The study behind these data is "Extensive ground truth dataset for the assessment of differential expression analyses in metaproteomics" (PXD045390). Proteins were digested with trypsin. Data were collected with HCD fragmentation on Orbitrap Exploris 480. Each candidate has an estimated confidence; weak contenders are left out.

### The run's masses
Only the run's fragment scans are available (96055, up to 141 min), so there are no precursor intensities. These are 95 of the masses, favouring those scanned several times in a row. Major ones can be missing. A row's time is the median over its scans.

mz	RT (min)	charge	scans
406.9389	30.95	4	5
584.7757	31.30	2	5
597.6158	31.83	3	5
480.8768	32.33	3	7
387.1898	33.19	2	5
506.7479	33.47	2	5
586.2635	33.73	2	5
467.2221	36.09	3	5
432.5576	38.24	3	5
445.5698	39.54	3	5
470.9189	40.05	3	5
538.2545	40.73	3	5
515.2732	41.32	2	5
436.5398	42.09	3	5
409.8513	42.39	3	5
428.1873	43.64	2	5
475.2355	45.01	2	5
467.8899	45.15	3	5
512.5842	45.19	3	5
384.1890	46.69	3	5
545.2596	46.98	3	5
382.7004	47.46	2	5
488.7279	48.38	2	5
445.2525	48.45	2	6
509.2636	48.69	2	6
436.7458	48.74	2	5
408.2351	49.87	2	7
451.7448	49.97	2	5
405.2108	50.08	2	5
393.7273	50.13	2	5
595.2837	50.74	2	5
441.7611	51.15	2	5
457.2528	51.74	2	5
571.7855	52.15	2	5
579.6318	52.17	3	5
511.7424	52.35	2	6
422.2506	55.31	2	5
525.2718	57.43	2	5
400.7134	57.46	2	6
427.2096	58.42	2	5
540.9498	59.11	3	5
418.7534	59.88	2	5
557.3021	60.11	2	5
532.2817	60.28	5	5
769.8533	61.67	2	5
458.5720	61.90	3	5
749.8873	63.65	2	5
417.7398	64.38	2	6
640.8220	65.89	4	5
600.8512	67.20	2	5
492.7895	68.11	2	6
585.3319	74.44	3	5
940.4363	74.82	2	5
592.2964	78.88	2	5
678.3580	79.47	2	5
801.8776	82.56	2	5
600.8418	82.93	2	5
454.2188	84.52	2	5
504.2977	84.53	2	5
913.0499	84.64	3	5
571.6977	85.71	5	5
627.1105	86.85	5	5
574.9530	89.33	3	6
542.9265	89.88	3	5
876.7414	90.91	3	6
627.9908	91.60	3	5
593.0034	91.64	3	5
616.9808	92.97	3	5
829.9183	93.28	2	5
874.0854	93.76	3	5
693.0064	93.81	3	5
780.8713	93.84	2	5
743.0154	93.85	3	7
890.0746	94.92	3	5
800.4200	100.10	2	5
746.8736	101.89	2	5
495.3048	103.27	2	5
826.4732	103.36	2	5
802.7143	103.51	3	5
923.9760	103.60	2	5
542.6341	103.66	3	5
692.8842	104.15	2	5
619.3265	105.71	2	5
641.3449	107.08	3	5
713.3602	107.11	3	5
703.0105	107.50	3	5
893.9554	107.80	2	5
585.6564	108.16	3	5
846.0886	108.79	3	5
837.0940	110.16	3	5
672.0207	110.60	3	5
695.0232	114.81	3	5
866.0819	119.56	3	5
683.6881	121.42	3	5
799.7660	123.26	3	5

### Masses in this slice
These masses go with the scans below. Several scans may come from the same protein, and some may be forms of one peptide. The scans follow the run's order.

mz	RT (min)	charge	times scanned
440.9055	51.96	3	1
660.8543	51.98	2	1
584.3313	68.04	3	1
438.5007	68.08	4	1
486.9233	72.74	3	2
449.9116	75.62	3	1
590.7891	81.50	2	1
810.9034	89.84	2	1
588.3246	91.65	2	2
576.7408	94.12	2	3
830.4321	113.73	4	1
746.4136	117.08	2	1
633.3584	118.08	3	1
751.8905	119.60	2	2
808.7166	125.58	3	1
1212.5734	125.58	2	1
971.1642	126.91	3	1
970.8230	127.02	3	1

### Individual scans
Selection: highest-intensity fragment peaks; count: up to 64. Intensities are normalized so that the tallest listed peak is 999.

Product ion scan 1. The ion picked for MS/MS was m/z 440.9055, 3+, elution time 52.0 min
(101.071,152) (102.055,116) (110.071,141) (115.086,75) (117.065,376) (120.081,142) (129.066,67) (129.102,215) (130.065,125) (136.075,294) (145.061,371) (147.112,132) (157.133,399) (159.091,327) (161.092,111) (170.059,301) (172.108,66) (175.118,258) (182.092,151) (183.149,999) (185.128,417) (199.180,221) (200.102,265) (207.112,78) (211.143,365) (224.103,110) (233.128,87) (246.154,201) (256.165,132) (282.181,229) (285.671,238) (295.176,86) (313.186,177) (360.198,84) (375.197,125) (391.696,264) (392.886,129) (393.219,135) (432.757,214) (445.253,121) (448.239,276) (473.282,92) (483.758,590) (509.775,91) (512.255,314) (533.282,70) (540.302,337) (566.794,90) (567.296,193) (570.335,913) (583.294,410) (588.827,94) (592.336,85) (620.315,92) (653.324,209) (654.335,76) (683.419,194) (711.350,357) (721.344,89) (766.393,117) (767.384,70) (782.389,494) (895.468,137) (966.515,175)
Fragment assignments:
y1 175.118
y2 246.154
y3 375.197
y4 512.255
y5 583.294
y6 711.350
y7 782.389
y7^2 391.696
y8 895.468
y8^2 448.239
y9 966.515
y9^2 483.758
y10^2 540.302
y11^2 588.827
y11^3 392.886
b2 145.061
b3-H2O 224.103
b7-H2O 592.336
a2 117.065
int. ALA 256.165
int. PLA 282.181
immonium Q 101.071
immonium E 102.055
immonium H 110.071
y11^3 M+1 393.219
Peptide call: GSPLALAQAHEAR (99%)
Protein: Porphobilinogen deaminase (hemC, Q1MAQ7, Rhizobium johnstonii)
Likely co-fragmented peptide: QAIPLANR, 2+, precursor 441.76. Ions: b2 200.102, b3 313.186, y3 360.198, y4 473.282, y5 570.335, y6 683.419

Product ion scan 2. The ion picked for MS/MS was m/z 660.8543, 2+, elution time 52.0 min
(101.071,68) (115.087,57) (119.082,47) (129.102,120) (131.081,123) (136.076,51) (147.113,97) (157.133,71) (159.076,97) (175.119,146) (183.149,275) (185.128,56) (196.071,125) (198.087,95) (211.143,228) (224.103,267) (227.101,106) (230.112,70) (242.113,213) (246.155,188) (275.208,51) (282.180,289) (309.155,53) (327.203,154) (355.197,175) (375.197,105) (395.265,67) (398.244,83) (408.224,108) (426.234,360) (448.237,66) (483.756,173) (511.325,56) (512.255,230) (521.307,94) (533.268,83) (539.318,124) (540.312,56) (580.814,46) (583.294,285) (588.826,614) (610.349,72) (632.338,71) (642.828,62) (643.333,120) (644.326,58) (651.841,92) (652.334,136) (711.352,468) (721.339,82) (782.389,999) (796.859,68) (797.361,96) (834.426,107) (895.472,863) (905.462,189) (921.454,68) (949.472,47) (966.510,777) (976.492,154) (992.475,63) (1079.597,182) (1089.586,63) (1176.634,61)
Same neutral mass as scan 1, in a different charge state and at about the same time. Shared peaks include scan 1's y5, y6, y7, y8, y8^2, y9, y9^2 and y11^2.
Fragment assignments:
y1 175.119
y2 246.155
y3 375.197
y4 512.255
y5 583.294
y6 711.352
y7 782.389
y8 895.472
y8^2 448.237
y9 966.510
y9^2 483.756
y10 1079.597
y11^2 588.826
y12^2 632.338
b3 242.113
b4 355.197
b5 426.234
b6 539.318
b7 610.349
b3-H2O 224.103
b5-H2O 408.224
b6-H2O 521.307
a4 327.203
a6 511.325
prec-NH3^2 652.334
int. LA-CO 157.133
int. PL-CO 183.149
int. LA 185.128
int. PL 211.143
int. PLA 282.180
int. PLAL 395.265
immonium Q 101.071
Peptide call: GSPLALAQAHEAR (99%)
Protein: Porphobilinogen deaminase (hemC, Q1MAQ7, Rhizobium johnstonii)

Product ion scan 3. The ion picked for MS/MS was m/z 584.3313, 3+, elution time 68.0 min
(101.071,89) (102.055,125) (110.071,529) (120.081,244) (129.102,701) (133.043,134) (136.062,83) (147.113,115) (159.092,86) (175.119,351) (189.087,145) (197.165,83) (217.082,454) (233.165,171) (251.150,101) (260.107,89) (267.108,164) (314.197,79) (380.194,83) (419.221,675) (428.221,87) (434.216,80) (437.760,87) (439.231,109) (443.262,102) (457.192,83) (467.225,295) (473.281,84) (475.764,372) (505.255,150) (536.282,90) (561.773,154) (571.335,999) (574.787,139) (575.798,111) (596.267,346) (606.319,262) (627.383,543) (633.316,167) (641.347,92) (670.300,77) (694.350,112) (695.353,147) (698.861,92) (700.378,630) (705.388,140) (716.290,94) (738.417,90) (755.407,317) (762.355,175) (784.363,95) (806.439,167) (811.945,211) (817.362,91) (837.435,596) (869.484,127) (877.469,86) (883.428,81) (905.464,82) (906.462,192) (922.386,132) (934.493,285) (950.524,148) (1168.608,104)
Fragment assignments:
y1 175.119
y6 606.319
y7 705.388
y8 806.439
y9 877.469
y10 934.493
y11^2 536.282
y12 1168.608
y13^2 641.347
y14^2 698.861
y15^2 755.407
y16^2 811.945
b8^2 437.760
b9^2 473.281
y12-H2O^2 575.798
immonium H 110.071
Peptide call: KLIDLPHGATVGSSSLR (99%)
Protein: Porphobilinogen deaminase (hemC, Q1MAQ7, Rhizobium johnstonii)
Likely co-fragmented peptide: VC(cam)PTEELC(cam)EQAC(cam)VR, 3+, precursor 584.26. Ions: b2 260.107, y3 434.216, y4 505.255, y5 633.316, b6 716.290, y6 762.355, y7 922.386

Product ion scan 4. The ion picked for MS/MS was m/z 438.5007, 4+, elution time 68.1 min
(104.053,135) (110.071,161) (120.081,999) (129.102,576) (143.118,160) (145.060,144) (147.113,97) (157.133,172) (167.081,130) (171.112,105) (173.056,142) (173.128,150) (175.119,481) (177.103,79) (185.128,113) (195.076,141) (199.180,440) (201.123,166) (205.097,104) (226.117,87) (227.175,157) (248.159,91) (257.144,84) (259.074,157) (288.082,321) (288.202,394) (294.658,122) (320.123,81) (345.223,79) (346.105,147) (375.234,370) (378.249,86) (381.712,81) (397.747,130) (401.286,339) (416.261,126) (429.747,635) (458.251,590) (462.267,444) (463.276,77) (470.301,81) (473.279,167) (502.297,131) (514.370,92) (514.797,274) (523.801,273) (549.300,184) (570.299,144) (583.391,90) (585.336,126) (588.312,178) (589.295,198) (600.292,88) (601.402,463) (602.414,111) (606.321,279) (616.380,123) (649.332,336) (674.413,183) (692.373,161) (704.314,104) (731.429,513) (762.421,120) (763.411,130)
The same neutral mass as scan 3, at another charge and at about the same time. Recurring here: scan 3's b9^2, y1 and y6.
Fragment assignments:
y1 175.119
y2 288.202
y3 375.234
y4 462.267
y5 549.300
y6 606.321
b4 470.301
b9^2 473.279
b10^2 523.801
y6-H2O 588.312
y6-NH3 589.295
y6-H2O^2 294.658
b10-H2O^2 514.797
immonium H 110.071
Peptide call: KLIDLPHGATVGSSSLR (99%)
Protein: Porphobilinogen deaminase (hemC, Q1MAQ7, Rhizobium johnstonii)

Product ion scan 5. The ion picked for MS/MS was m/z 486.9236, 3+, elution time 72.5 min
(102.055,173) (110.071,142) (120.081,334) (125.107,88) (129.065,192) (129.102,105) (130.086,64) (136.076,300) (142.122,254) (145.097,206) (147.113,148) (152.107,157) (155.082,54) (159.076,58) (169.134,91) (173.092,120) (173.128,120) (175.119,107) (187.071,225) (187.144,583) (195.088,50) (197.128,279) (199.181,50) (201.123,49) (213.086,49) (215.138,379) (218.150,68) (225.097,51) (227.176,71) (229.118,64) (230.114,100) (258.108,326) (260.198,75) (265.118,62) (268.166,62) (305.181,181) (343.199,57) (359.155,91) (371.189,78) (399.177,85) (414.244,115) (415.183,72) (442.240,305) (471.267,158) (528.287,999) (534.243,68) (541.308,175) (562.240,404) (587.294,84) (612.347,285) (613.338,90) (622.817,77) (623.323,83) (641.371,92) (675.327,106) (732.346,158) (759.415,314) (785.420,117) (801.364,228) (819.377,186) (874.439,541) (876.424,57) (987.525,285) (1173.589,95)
Fragment assignments:
y1 147.113
y2 218.150
y3 305.181
y4 442.240
y5 541.308
y6 612.347
y7 759.415
y8 874.439
y9 987.525
y11 1173.589
y11^2 587.294
y12^2 622.817
b2 215.138
b4 343.199
y1-H2O 129.102
y1-NH3 130.086
y2-NH3 201.123
b2-H2O 197.128
b3-H2O 268.166
a2 187.144
int. AG 129.065
int. TA-CO 145.097
int. TA-H2O 155.082
int. SA 159.076
int. TA 173.092
int. GE 187.071
int. HS 225.097
int. LD 229.118
int. TAG 230.114
int. AGE 258.108
int. TAGE 359.155
int. AGEL 371.189
int. GELD 415.183
immonium E 102.055
immonium H 110.071
immonium F 120.081
y12^2 M+1 623.323
Peptide call: LTAGELDFAVHSAK (99%)
Protein: Porphobilinogen deaminase (hemC, Q1MAQ7, Rhizobium johnstonii)
Likely co-fragmented peptide: HGGFYLGSIGGPAAR, 3+, precursor 487.25. Ions: y1 175.119, b2 195.088, b4 399.177, y4 414.244, y5 471.267, y6 528.287, b5 562.240, y7 641.371, b6 675.327, b7 732.346, b8 819.377

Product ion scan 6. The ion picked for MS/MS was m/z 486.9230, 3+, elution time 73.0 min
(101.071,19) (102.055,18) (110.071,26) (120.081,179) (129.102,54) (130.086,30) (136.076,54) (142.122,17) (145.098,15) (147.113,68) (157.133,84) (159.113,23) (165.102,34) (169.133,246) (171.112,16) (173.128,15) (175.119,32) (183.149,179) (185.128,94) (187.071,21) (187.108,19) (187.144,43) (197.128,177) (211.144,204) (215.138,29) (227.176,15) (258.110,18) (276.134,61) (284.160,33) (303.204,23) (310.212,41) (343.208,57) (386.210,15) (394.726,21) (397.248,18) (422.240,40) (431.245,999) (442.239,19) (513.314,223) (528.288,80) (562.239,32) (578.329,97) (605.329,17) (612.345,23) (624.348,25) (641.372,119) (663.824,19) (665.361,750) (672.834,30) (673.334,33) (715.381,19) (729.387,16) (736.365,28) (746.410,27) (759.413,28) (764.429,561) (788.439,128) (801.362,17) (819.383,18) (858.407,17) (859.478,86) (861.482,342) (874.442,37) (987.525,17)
The same precursor as scan 5 and at about the same time. Shared peaks include that scan's b2, y1, y4, y6, y7, y8 and y9.
Fragment assignments:
y1 147.113
y4 442.239
y6 612.345
y7 759.413
y8 874.442
y9 987.525
y13^2 673.334
b2 215.138
y1-H2O 129.102
y1-NH3 130.086
b2-H2O 197.128
a2 187.144
immonium E 102.055
immonium H 110.071
immonium F 120.081
Peptide call: LTAGELDFAVHSAK (90%)
Protein: Porphobilinogen deaminase (hemC, Q1MAQ7, Rhizobium johnstonii)
Likely co-fragmented peptide: LPVSFGAGVK, 2+, precursor 487.79. Ions: b2 211.144, y3 303.204, b3 310.212, y6 578.329, y7 665.361, b8 729.387, y8 764.429, y9 861.482

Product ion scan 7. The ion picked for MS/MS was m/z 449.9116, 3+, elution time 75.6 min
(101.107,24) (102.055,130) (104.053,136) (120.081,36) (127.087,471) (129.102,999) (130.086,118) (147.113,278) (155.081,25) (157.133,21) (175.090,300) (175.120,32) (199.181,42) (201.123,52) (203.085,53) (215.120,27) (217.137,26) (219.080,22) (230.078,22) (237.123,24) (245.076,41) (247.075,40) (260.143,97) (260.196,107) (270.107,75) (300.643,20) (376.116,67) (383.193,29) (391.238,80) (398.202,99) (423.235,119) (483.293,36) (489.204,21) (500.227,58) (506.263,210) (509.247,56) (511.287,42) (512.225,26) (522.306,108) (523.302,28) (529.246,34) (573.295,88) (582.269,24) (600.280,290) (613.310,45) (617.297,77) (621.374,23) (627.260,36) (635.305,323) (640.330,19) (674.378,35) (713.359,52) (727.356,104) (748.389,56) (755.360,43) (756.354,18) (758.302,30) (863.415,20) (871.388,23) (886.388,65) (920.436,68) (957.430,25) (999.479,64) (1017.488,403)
Fragment assignments:
y1 175.120
y3 423.235
y4 522.306
y5 621.374
b4 500.227
b5 613.310
b6 727.356
immonium M 104.053
immonium F 120.081
Peptide call: MRPDINVVTFR (85%)
Protein: Porphobilinogen deaminase (hemC, Q1MAQ7, Rhizobium johnstonii)
Likely co-fragmented peptide: AMKPGDIEDMIK, 3+, precursor 449.89. Ions: y1 147.113, b2 203.085, y2 260.196, y3 391.238, y4 506.263, b6 600.280, y5 635.305, y6 748.389, y7 863.415, y8 920.436, b9 957.430, y9 1017.488

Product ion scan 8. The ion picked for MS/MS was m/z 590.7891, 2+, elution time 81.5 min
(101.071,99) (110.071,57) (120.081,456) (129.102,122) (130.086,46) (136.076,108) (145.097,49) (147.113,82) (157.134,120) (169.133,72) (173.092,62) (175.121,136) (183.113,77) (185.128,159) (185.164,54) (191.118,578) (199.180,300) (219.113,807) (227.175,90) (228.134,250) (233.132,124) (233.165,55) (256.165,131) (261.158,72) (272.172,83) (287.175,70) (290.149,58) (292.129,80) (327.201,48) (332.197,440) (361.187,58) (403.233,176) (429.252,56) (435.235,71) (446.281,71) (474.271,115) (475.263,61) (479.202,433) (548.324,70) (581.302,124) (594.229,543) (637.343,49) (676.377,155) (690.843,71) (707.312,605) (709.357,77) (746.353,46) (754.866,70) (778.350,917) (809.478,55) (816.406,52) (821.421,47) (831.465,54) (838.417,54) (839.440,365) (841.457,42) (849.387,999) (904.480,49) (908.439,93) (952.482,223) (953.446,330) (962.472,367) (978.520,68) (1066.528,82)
Fragment assignments:
y1 175.121
y4 479.202
y5 594.229
y6 707.312
y7 778.350
y8 849.387
y9 962.472
b2 219.113
b3 332.197
b4 403.233
b5 474.271
a2 191.118
int. LA-CO 157.134
int. LA 185.128
int. FL-CO 233.165
int. LAA 256.165
int. FL 261.158
immonium F 120.081
Peptide call: AFLAALDGSC(cam)R (99%)
Protein: Porphobilinogen deaminase (hemC, Q1MAQ7, Rhizobium johnstonii)
Likely co-fragmented peptide: GAVIYQIYPR, 2+, precursor 590.34. Ions: b3 228.134, y2 272.172, y3 435.235, y5 676.377, y6 839.440

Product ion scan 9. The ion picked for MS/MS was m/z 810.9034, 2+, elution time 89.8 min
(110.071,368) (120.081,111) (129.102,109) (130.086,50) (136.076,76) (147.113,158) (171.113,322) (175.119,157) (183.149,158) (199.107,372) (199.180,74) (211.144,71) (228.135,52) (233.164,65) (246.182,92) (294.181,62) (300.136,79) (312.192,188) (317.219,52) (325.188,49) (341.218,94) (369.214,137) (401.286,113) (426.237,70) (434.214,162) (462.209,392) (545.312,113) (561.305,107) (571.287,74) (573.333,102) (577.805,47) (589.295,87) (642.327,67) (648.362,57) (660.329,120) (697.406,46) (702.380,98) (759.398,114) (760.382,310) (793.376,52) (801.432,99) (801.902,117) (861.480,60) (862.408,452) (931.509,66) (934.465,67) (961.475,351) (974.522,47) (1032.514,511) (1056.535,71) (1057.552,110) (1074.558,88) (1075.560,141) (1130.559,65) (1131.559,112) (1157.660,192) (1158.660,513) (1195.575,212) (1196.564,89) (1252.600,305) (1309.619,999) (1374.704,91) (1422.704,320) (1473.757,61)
Fragment assignments:
y1 175.119
y3 401.286
y5 573.333
y6 702.380
y7 862.408
y8 961.475
y9 1032.514
y10 1195.575
y11 1252.600
y12 1309.619
y13 1422.704
y14^2 760.382
b2 199.107
b3 312.192
b4 369.214
b5 426.237
b6 589.295
b7 660.329
b8 759.398
b3-H2O 294.181
b6-H2O 571.287
b7-H2O 642.327
a2 171.113
a4 341.218
a6 561.305
prec-H2O^2 801.902
int. PI-CO 183.149
int. PI 211.144
int. IGG 228.135
int. PIGG 325.188
immonium Y 136.076
Peptide call: TPIGGYAVC(cam)EGDLIR (99%)
Protein: Porphobilinogen deaminase (hemC, Q1MAQ7, Rhizobium johnstonii)

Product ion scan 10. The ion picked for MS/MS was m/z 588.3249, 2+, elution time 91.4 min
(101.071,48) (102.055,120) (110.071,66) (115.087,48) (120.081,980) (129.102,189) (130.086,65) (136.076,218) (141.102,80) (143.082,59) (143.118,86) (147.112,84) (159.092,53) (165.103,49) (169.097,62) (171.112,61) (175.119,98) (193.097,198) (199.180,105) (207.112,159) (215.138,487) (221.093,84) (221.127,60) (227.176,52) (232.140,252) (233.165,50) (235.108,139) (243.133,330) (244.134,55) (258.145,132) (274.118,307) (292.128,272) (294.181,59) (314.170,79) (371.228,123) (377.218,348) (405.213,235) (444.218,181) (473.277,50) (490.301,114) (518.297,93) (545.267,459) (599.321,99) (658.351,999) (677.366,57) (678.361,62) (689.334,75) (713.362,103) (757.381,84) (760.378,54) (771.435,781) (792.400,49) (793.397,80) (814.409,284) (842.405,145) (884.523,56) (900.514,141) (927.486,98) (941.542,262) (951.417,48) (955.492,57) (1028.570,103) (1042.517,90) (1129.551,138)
Fragment assignments:
y1 175.119
y2 232.140
y4 444.218
y5 545.267
y6 658.351
y7 771.435
y8 884.523
y9 941.542
y10 1028.570
b2 235.108
b3 292.128
b4 405.213
b5 518.297
y7-H2O^2 377.218
b3-H2O 274.118
a2 207.112
a5 490.301
int. GL-CO 143.118
int. GL 171.112
int. LI-CO 199.180
int. IT 215.138
int. LI 227.176
int. SGL 258.145
int. SGLI 371.228
immonium F 120.081
Peptide call: FSGLIITPDGR (99%)
Protein: Porphobilinogen deaminase (hemC, Q1MAQ7, Rhizobium johnstonii)
Likely co-fragmented peptide: LEAAFTSDLGGYDKFK, 3+, precursor 587.96. Ions: y1 147.112, b2 243.133, y2 294.181, b3 314.170, y7 814.409, y8 927.486, y9 1042.517, y10 1129.551

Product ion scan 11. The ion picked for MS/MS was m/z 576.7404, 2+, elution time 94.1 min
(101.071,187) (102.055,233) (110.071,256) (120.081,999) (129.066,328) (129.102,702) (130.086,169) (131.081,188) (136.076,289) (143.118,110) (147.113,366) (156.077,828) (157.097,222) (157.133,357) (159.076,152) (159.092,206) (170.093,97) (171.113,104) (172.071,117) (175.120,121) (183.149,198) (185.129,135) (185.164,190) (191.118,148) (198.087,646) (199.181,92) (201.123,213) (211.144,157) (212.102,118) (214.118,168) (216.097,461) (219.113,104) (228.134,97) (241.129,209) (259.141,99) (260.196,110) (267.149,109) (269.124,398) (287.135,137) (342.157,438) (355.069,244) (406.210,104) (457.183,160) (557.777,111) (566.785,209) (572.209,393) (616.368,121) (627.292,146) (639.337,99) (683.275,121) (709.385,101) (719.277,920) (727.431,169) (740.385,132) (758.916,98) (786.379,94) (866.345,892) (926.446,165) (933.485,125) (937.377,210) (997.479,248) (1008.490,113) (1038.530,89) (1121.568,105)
Fragment assignments:
y1 156.077
y2 342.157
y3 457.183
y4 572.209
y5 719.277
y6 866.345
y7 937.377
b2 129.066
b3 216.097
b4 287.135
b3-H2O 198.087
b4-H2O 269.124
a2 101.071
a4 259.141
int. SA-CO 131.081
int. SA 159.076
int. AF-CO 191.118
int. AF 219.113
immonium H 110.071
immonium F 120.081
immonium W 159.092
Peptide call: AGSAFFDDWH (99%)
Protein: Porphobilinogen deaminase (hemC, Q1MAQ7, Rhizobium johnstonii)
Likely co-fragmented peptide: GVAGEIFM(ox)WK, 2+, precursor 577.28. Ions: y1 147.113, b2 157.097, b3 228.134, y4 627.292, y7 926.446, y8 997.479

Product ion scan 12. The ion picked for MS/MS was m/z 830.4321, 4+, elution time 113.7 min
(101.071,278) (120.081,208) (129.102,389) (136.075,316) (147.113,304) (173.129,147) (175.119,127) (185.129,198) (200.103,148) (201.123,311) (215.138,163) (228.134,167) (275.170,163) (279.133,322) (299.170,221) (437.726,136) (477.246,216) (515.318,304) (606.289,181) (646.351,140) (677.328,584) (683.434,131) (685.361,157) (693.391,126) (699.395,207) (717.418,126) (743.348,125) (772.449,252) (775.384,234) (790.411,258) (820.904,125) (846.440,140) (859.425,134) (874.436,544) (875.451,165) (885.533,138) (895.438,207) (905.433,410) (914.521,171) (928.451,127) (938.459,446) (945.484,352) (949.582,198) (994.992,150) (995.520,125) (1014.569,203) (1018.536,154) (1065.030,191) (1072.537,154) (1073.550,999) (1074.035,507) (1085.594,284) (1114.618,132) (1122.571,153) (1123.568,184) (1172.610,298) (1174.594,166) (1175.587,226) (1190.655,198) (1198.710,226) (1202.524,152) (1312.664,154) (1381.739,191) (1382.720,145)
Fragment assignments: no ion series assigned
Peptide call: no peptide assigned

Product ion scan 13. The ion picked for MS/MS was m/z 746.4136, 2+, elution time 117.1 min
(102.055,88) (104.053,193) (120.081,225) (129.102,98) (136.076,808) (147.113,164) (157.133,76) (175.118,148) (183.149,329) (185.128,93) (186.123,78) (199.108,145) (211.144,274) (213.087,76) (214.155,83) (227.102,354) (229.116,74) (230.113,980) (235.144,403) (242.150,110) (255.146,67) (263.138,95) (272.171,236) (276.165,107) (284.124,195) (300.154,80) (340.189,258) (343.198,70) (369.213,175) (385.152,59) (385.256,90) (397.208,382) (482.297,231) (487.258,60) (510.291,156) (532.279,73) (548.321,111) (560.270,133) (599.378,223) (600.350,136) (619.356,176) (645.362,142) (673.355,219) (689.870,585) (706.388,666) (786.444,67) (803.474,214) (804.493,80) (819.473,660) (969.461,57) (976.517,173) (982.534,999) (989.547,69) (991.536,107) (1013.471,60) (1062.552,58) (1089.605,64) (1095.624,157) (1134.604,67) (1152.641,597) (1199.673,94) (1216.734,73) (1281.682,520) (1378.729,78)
Fragment assignments:
y1 175.118
y2 272.171
y3 385.256
y4 548.321
y5 619.356
y6 706.388
y7 819.473
y8 982.534
y9 1095.624
y10 1152.641
y11 1281.682
y12 1378.729
y12^2 689.870
b2 211.144
b3 340.189
b4 397.208
b5 510.291
b6 673.355
b7 786.444
y2-NH3 255.146
a2 183.149
a4 369.213
a5 482.297
a6 645.362
int. PE-CO 199.108
int. PE 227.102
int. PEG 284.124
int. EGL 300.154
int. PEGLY 560.270
immonium E 102.055
immonium Y 136.076
Peptide call: LPEGLYLSAYLPR (99%)
Protein: Porphobilinogen deaminase (hemC, Q1MAQ7, Rhizobium johnstonii)

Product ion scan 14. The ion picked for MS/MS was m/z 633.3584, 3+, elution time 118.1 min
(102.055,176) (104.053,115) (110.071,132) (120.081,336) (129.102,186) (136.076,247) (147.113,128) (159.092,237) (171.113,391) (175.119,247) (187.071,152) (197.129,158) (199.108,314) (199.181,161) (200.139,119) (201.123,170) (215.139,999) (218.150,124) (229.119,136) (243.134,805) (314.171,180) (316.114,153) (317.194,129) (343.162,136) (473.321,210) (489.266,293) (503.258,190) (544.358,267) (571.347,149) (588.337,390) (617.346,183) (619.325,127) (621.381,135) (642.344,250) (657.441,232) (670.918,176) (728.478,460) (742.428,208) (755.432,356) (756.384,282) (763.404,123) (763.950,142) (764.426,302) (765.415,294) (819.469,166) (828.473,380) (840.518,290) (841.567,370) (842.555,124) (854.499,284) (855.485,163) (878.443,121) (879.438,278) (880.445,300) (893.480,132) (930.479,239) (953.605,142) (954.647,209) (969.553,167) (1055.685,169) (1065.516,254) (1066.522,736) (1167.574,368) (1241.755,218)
Fragment assignments:
y1 175.119
y4 473.321
y5 544.358
y6 657.441
y7 728.478
y8 841.567
y9 954.647
y10 1055.685
y12 1241.755
y12^2 621.381
y13^2 670.918
y15^2 763.950
y16^2 828.473
b2 243.134
y3-NH3^2 200.139
y15-NH3^2 755.432
y16-H2O^2 819.469
a2 215.139
int. EEG 316.114
immonium E 102.055
Peptide call: LEEGEVDATLLALAGLKR (99%)
Protein: Porphobilinogen deaminase (hemC, Q1MAQ7, Rhizobium johnstonii)
Likely co-fragmented peptide: IKADDVIVIDNLVAAEAK, 3+, precursor 633.03. Ions: y1 147.113, y2 218.150, y5 489.266, y6 588.337, b6 642.344, b8 854.499

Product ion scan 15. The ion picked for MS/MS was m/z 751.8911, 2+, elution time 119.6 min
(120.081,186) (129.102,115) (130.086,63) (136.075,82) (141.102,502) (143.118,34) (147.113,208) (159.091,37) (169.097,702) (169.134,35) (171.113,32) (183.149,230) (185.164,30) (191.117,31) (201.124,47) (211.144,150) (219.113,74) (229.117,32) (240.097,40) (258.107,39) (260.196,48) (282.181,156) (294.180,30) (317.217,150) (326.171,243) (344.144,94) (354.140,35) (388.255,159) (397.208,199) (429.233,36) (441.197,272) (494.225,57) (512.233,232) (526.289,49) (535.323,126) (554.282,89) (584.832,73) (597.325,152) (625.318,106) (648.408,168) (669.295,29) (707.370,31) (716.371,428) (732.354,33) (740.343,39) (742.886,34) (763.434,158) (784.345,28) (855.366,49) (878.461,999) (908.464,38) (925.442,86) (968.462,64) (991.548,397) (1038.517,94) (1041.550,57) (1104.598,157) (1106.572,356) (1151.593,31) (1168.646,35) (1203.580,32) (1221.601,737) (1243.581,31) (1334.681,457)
Fragment assignments: no ion series assigned
Peptide call: no reliable match

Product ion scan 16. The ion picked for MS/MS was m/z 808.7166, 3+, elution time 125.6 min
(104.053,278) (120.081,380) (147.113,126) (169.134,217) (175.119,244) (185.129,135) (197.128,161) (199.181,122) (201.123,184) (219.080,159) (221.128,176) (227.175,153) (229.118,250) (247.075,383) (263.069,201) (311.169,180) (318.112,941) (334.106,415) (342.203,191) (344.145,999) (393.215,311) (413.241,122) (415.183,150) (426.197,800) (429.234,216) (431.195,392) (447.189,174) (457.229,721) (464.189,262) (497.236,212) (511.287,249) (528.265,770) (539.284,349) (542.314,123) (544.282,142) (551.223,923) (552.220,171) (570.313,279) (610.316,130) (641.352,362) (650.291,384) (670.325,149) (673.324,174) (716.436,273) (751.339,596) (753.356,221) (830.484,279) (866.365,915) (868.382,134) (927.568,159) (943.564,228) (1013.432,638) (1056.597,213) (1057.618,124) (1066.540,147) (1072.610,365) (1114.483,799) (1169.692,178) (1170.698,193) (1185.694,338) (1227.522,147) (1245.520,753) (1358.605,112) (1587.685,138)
Fragment assignments:
y1 175.119
y3 464.189
y4 551.223
y5 650.291
y6 751.339
y7 866.365
y8 1013.432
y9 1114.483
y10 1245.520
y11 1358.605
y13 1587.685
b2 229.118
b3 344.145
b4 457.229
b5 570.313
b6 641.352
b10 1066.540
y10-H2O 1227.522
a2 201.123
a4 429.234
a5 542.314
int. PV-CO 169.134
int. LA 185.129
int. PV 197.128
int. LL-CO 199.181
int. LL 227.175
int. PVN 311.169
int. DLL 342.203
int. DLLA 413.241
int. PVND 426.197
int. PVNDI 539.284
int. PVNDIM 670.325
immonium M 104.053
immonium F 120.081
Peptide call: IDDLLAPVNDIMTFDTVSC(cam)ER (99%)
Protein: Porphobilinogen deaminase (hemC, Q1MAQ7, Rhizobium johnstonii)
Likely co-fragmented peptide: DMALLEINPLIVM(ox)K, 2+, precursor 808.44. Ions: y1 147.113, b2 247.075, b3 318.112, y3 393.215, b4 431.195, b5 544.282, b6 673.324, y6 716.436, y7 830.484, y8 943.564, y9 1072.610, y10 1185.694

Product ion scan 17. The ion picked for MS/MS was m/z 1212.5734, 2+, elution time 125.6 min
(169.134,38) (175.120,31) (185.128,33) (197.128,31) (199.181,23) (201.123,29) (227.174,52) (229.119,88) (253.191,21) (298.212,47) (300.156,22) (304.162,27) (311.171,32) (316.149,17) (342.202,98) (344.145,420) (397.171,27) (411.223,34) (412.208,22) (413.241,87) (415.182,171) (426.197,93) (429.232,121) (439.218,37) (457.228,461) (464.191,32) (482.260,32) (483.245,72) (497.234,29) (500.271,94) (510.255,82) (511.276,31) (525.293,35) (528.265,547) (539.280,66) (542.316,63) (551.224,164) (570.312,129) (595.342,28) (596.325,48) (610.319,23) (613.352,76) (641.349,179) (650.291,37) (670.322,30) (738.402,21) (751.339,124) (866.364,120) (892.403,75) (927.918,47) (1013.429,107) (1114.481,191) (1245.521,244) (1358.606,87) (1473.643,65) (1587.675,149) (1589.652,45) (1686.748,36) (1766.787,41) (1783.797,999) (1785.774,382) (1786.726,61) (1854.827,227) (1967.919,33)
The same neutral mass as scan 16, at another charge and at about the same time. Recurring here: scan 16's y5, y6, y7, y8, y9, y10, y11 and y13.
Fragment assignments:
y1 175.120
y2 304.162
y3 464.191
y4 551.224
y5 650.291
y6 751.339
y7 866.364
y8 1013.429
y9 1114.481
y10 1245.521
y11 1358.606
y12 1473.643
y13 1587.675
y14 1686.748
y15 1783.797
y15^2 892.403
y16 1854.827
y16^2 927.918
y17 1967.919
b2 229.119
b3 344.145
b4 457.228
b5 570.312
b6 641.349
b7 738.402
b4-H2O 439.218
a2 201.123
a3 316.149
a4 429.232
a5 542.316
a6 613.352
int. PV-CO 169.134
int. LA 185.128
int. PV 197.128
int. LL-CO 199.181
int. LL 227.174
int. LLA 298.212
int. PVN 311.171
int. DLL 342.202
int. DLLA 413.241
int. PVND 426.197
int. PVNDI 539.280
int. PVNDIM 670.322
Peptide call: IDDLLAPVNDIMTFDTVSC(cam)ER (99%)
Protein: Porphobilinogen deaminase (hemC, Q1MAQ7, Rhizobium johnstonii)

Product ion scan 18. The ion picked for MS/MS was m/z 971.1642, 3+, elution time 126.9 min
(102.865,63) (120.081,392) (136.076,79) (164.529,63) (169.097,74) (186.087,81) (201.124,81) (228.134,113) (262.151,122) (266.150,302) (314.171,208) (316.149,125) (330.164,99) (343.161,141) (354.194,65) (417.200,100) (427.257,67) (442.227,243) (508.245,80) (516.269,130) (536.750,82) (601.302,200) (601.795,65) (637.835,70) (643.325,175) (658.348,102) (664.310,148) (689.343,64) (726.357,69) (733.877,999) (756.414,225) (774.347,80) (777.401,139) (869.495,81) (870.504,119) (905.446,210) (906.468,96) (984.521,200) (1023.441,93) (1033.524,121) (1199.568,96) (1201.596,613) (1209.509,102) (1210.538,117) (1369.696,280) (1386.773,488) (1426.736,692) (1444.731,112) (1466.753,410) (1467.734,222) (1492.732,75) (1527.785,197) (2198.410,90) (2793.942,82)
Fragment assignments:
y2 262.151
y5 664.310
y6 777.401
y8 905.446
y9 1033.524
y11 1201.596
y11^2 601.302
y13 1369.696
y14 1466.753
y14^2 733.877
b3 314.171
b4 427.257
b6 643.325
b7 756.414
b8 869.495
b9 984.521
b13 1444.731
y9-H2O^2 508.245
b13-H2O 1426.736
int. PA 169.097
int. QG 186.087
int. PPA 266.150
int. LTD 330.164
immonium F 120.081
b8 M+1 870.504
Peptide call: VDVLTDILDPDTFPPAPAQGAIC(cam)IESR via the M+1 peak (99%)
Protein: Porphobilinogen deaminase (hemC, Q1MAQ7, Rhizobium johnstonii)

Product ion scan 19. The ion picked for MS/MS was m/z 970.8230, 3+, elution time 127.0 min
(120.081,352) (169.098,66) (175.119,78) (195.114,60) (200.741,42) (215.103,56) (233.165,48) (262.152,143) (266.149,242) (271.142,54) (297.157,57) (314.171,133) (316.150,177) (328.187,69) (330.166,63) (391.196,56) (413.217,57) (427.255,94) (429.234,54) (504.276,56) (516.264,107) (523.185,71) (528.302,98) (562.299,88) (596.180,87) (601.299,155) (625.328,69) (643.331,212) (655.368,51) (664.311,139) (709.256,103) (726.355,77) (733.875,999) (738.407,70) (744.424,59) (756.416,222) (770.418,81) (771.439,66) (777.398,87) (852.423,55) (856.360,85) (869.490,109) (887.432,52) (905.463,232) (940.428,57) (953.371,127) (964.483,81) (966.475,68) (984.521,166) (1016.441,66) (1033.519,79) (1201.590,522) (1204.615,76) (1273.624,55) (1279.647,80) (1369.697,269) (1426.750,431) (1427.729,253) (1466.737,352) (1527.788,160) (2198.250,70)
Fragment assignments:
y1 175.119
y2 262.152
y3 391.196
y4 504.276
y5 664.311
y6 777.398
y8 905.463
y9 1033.519
y11 1201.590
y11^2 601.299
y13 1369.697
y14 1466.737
y14^2 733.875
b2 215.103
b3 314.171
b4 427.255
b5 528.302
b6 643.331
b7 756.416
b8 869.490
b9 984.521
y8-H2O 887.432
b6-H2O 625.328
b7-H2O 738.407
b12-H2O 1279.647
int. PA 169.098
int. PP 195.114
int. PPA 266.149
int. PAQ 297.157
int. DVL 328.187
int. LTD 330.166
int. FPPA 413.217
int. DVLT 429.234
int. PPAPAQ 562.299
immonium F 120.081
Peptide call: VDVLTDILDPDTFPPAPAQGAIC(cam)IESR (99%)
Protein: Porphobilinogen deaminase (hemC, Q1MAQ7, Rhizobium johnstonii)

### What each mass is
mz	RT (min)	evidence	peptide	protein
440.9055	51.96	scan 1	GSPLALAQAHEAR	hemC
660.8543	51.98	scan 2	GSPLALAQAHEAR	hemC
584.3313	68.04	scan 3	KLIDLPHGATVGSSSLR	hemC
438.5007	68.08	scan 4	KLIDLPHGATVGSSSLR	hemC
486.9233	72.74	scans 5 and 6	LTAGELDFAVHSAK	hemC
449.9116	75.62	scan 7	MRPDINVVTFR	hemC
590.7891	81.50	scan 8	AFLAALDGSC(cam)R	hemC
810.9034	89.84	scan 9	TPIGGYAVC(cam)EGDLIR	hemC
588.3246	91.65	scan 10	FSGLIITPDGR	hemC
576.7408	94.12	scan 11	AGSAFFDDWH	hemC
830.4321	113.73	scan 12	no label	-
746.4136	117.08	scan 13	LPEGLYLSAYLPR	hemC
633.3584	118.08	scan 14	LEEGEVDATLLALAGLKR	hemC
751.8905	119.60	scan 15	no label	-
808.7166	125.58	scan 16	IDDLLAPVNDIMTFDTVSC(cam)ER	hemC
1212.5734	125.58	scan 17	IDDLLAPVNDIMTFDTVSC(cam)ER	hemC
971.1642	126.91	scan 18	VDVLTDILDPDTFPPAPAQGAIC(cam)IESR via the M+1 peak	hemC
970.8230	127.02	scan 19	VDVLTDILDPDTFPPAPAQGAIC(cam)IESR	hemC

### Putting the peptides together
- Scans 1, 2, 3, 4, 5, 6, 7, 8, 9, 10, 11, 13, 14, 16, 17, 18 and 19: 12 peptides of Porphobilinogen deaminase (hemC, Q1MAQ7, Rhizobium johnstonii). These scans cover residues 12-24, 72-85, 91-103, 117-133, 141-151, 161-178, 182-208, 214-271 and 300-309 of its 309 residues.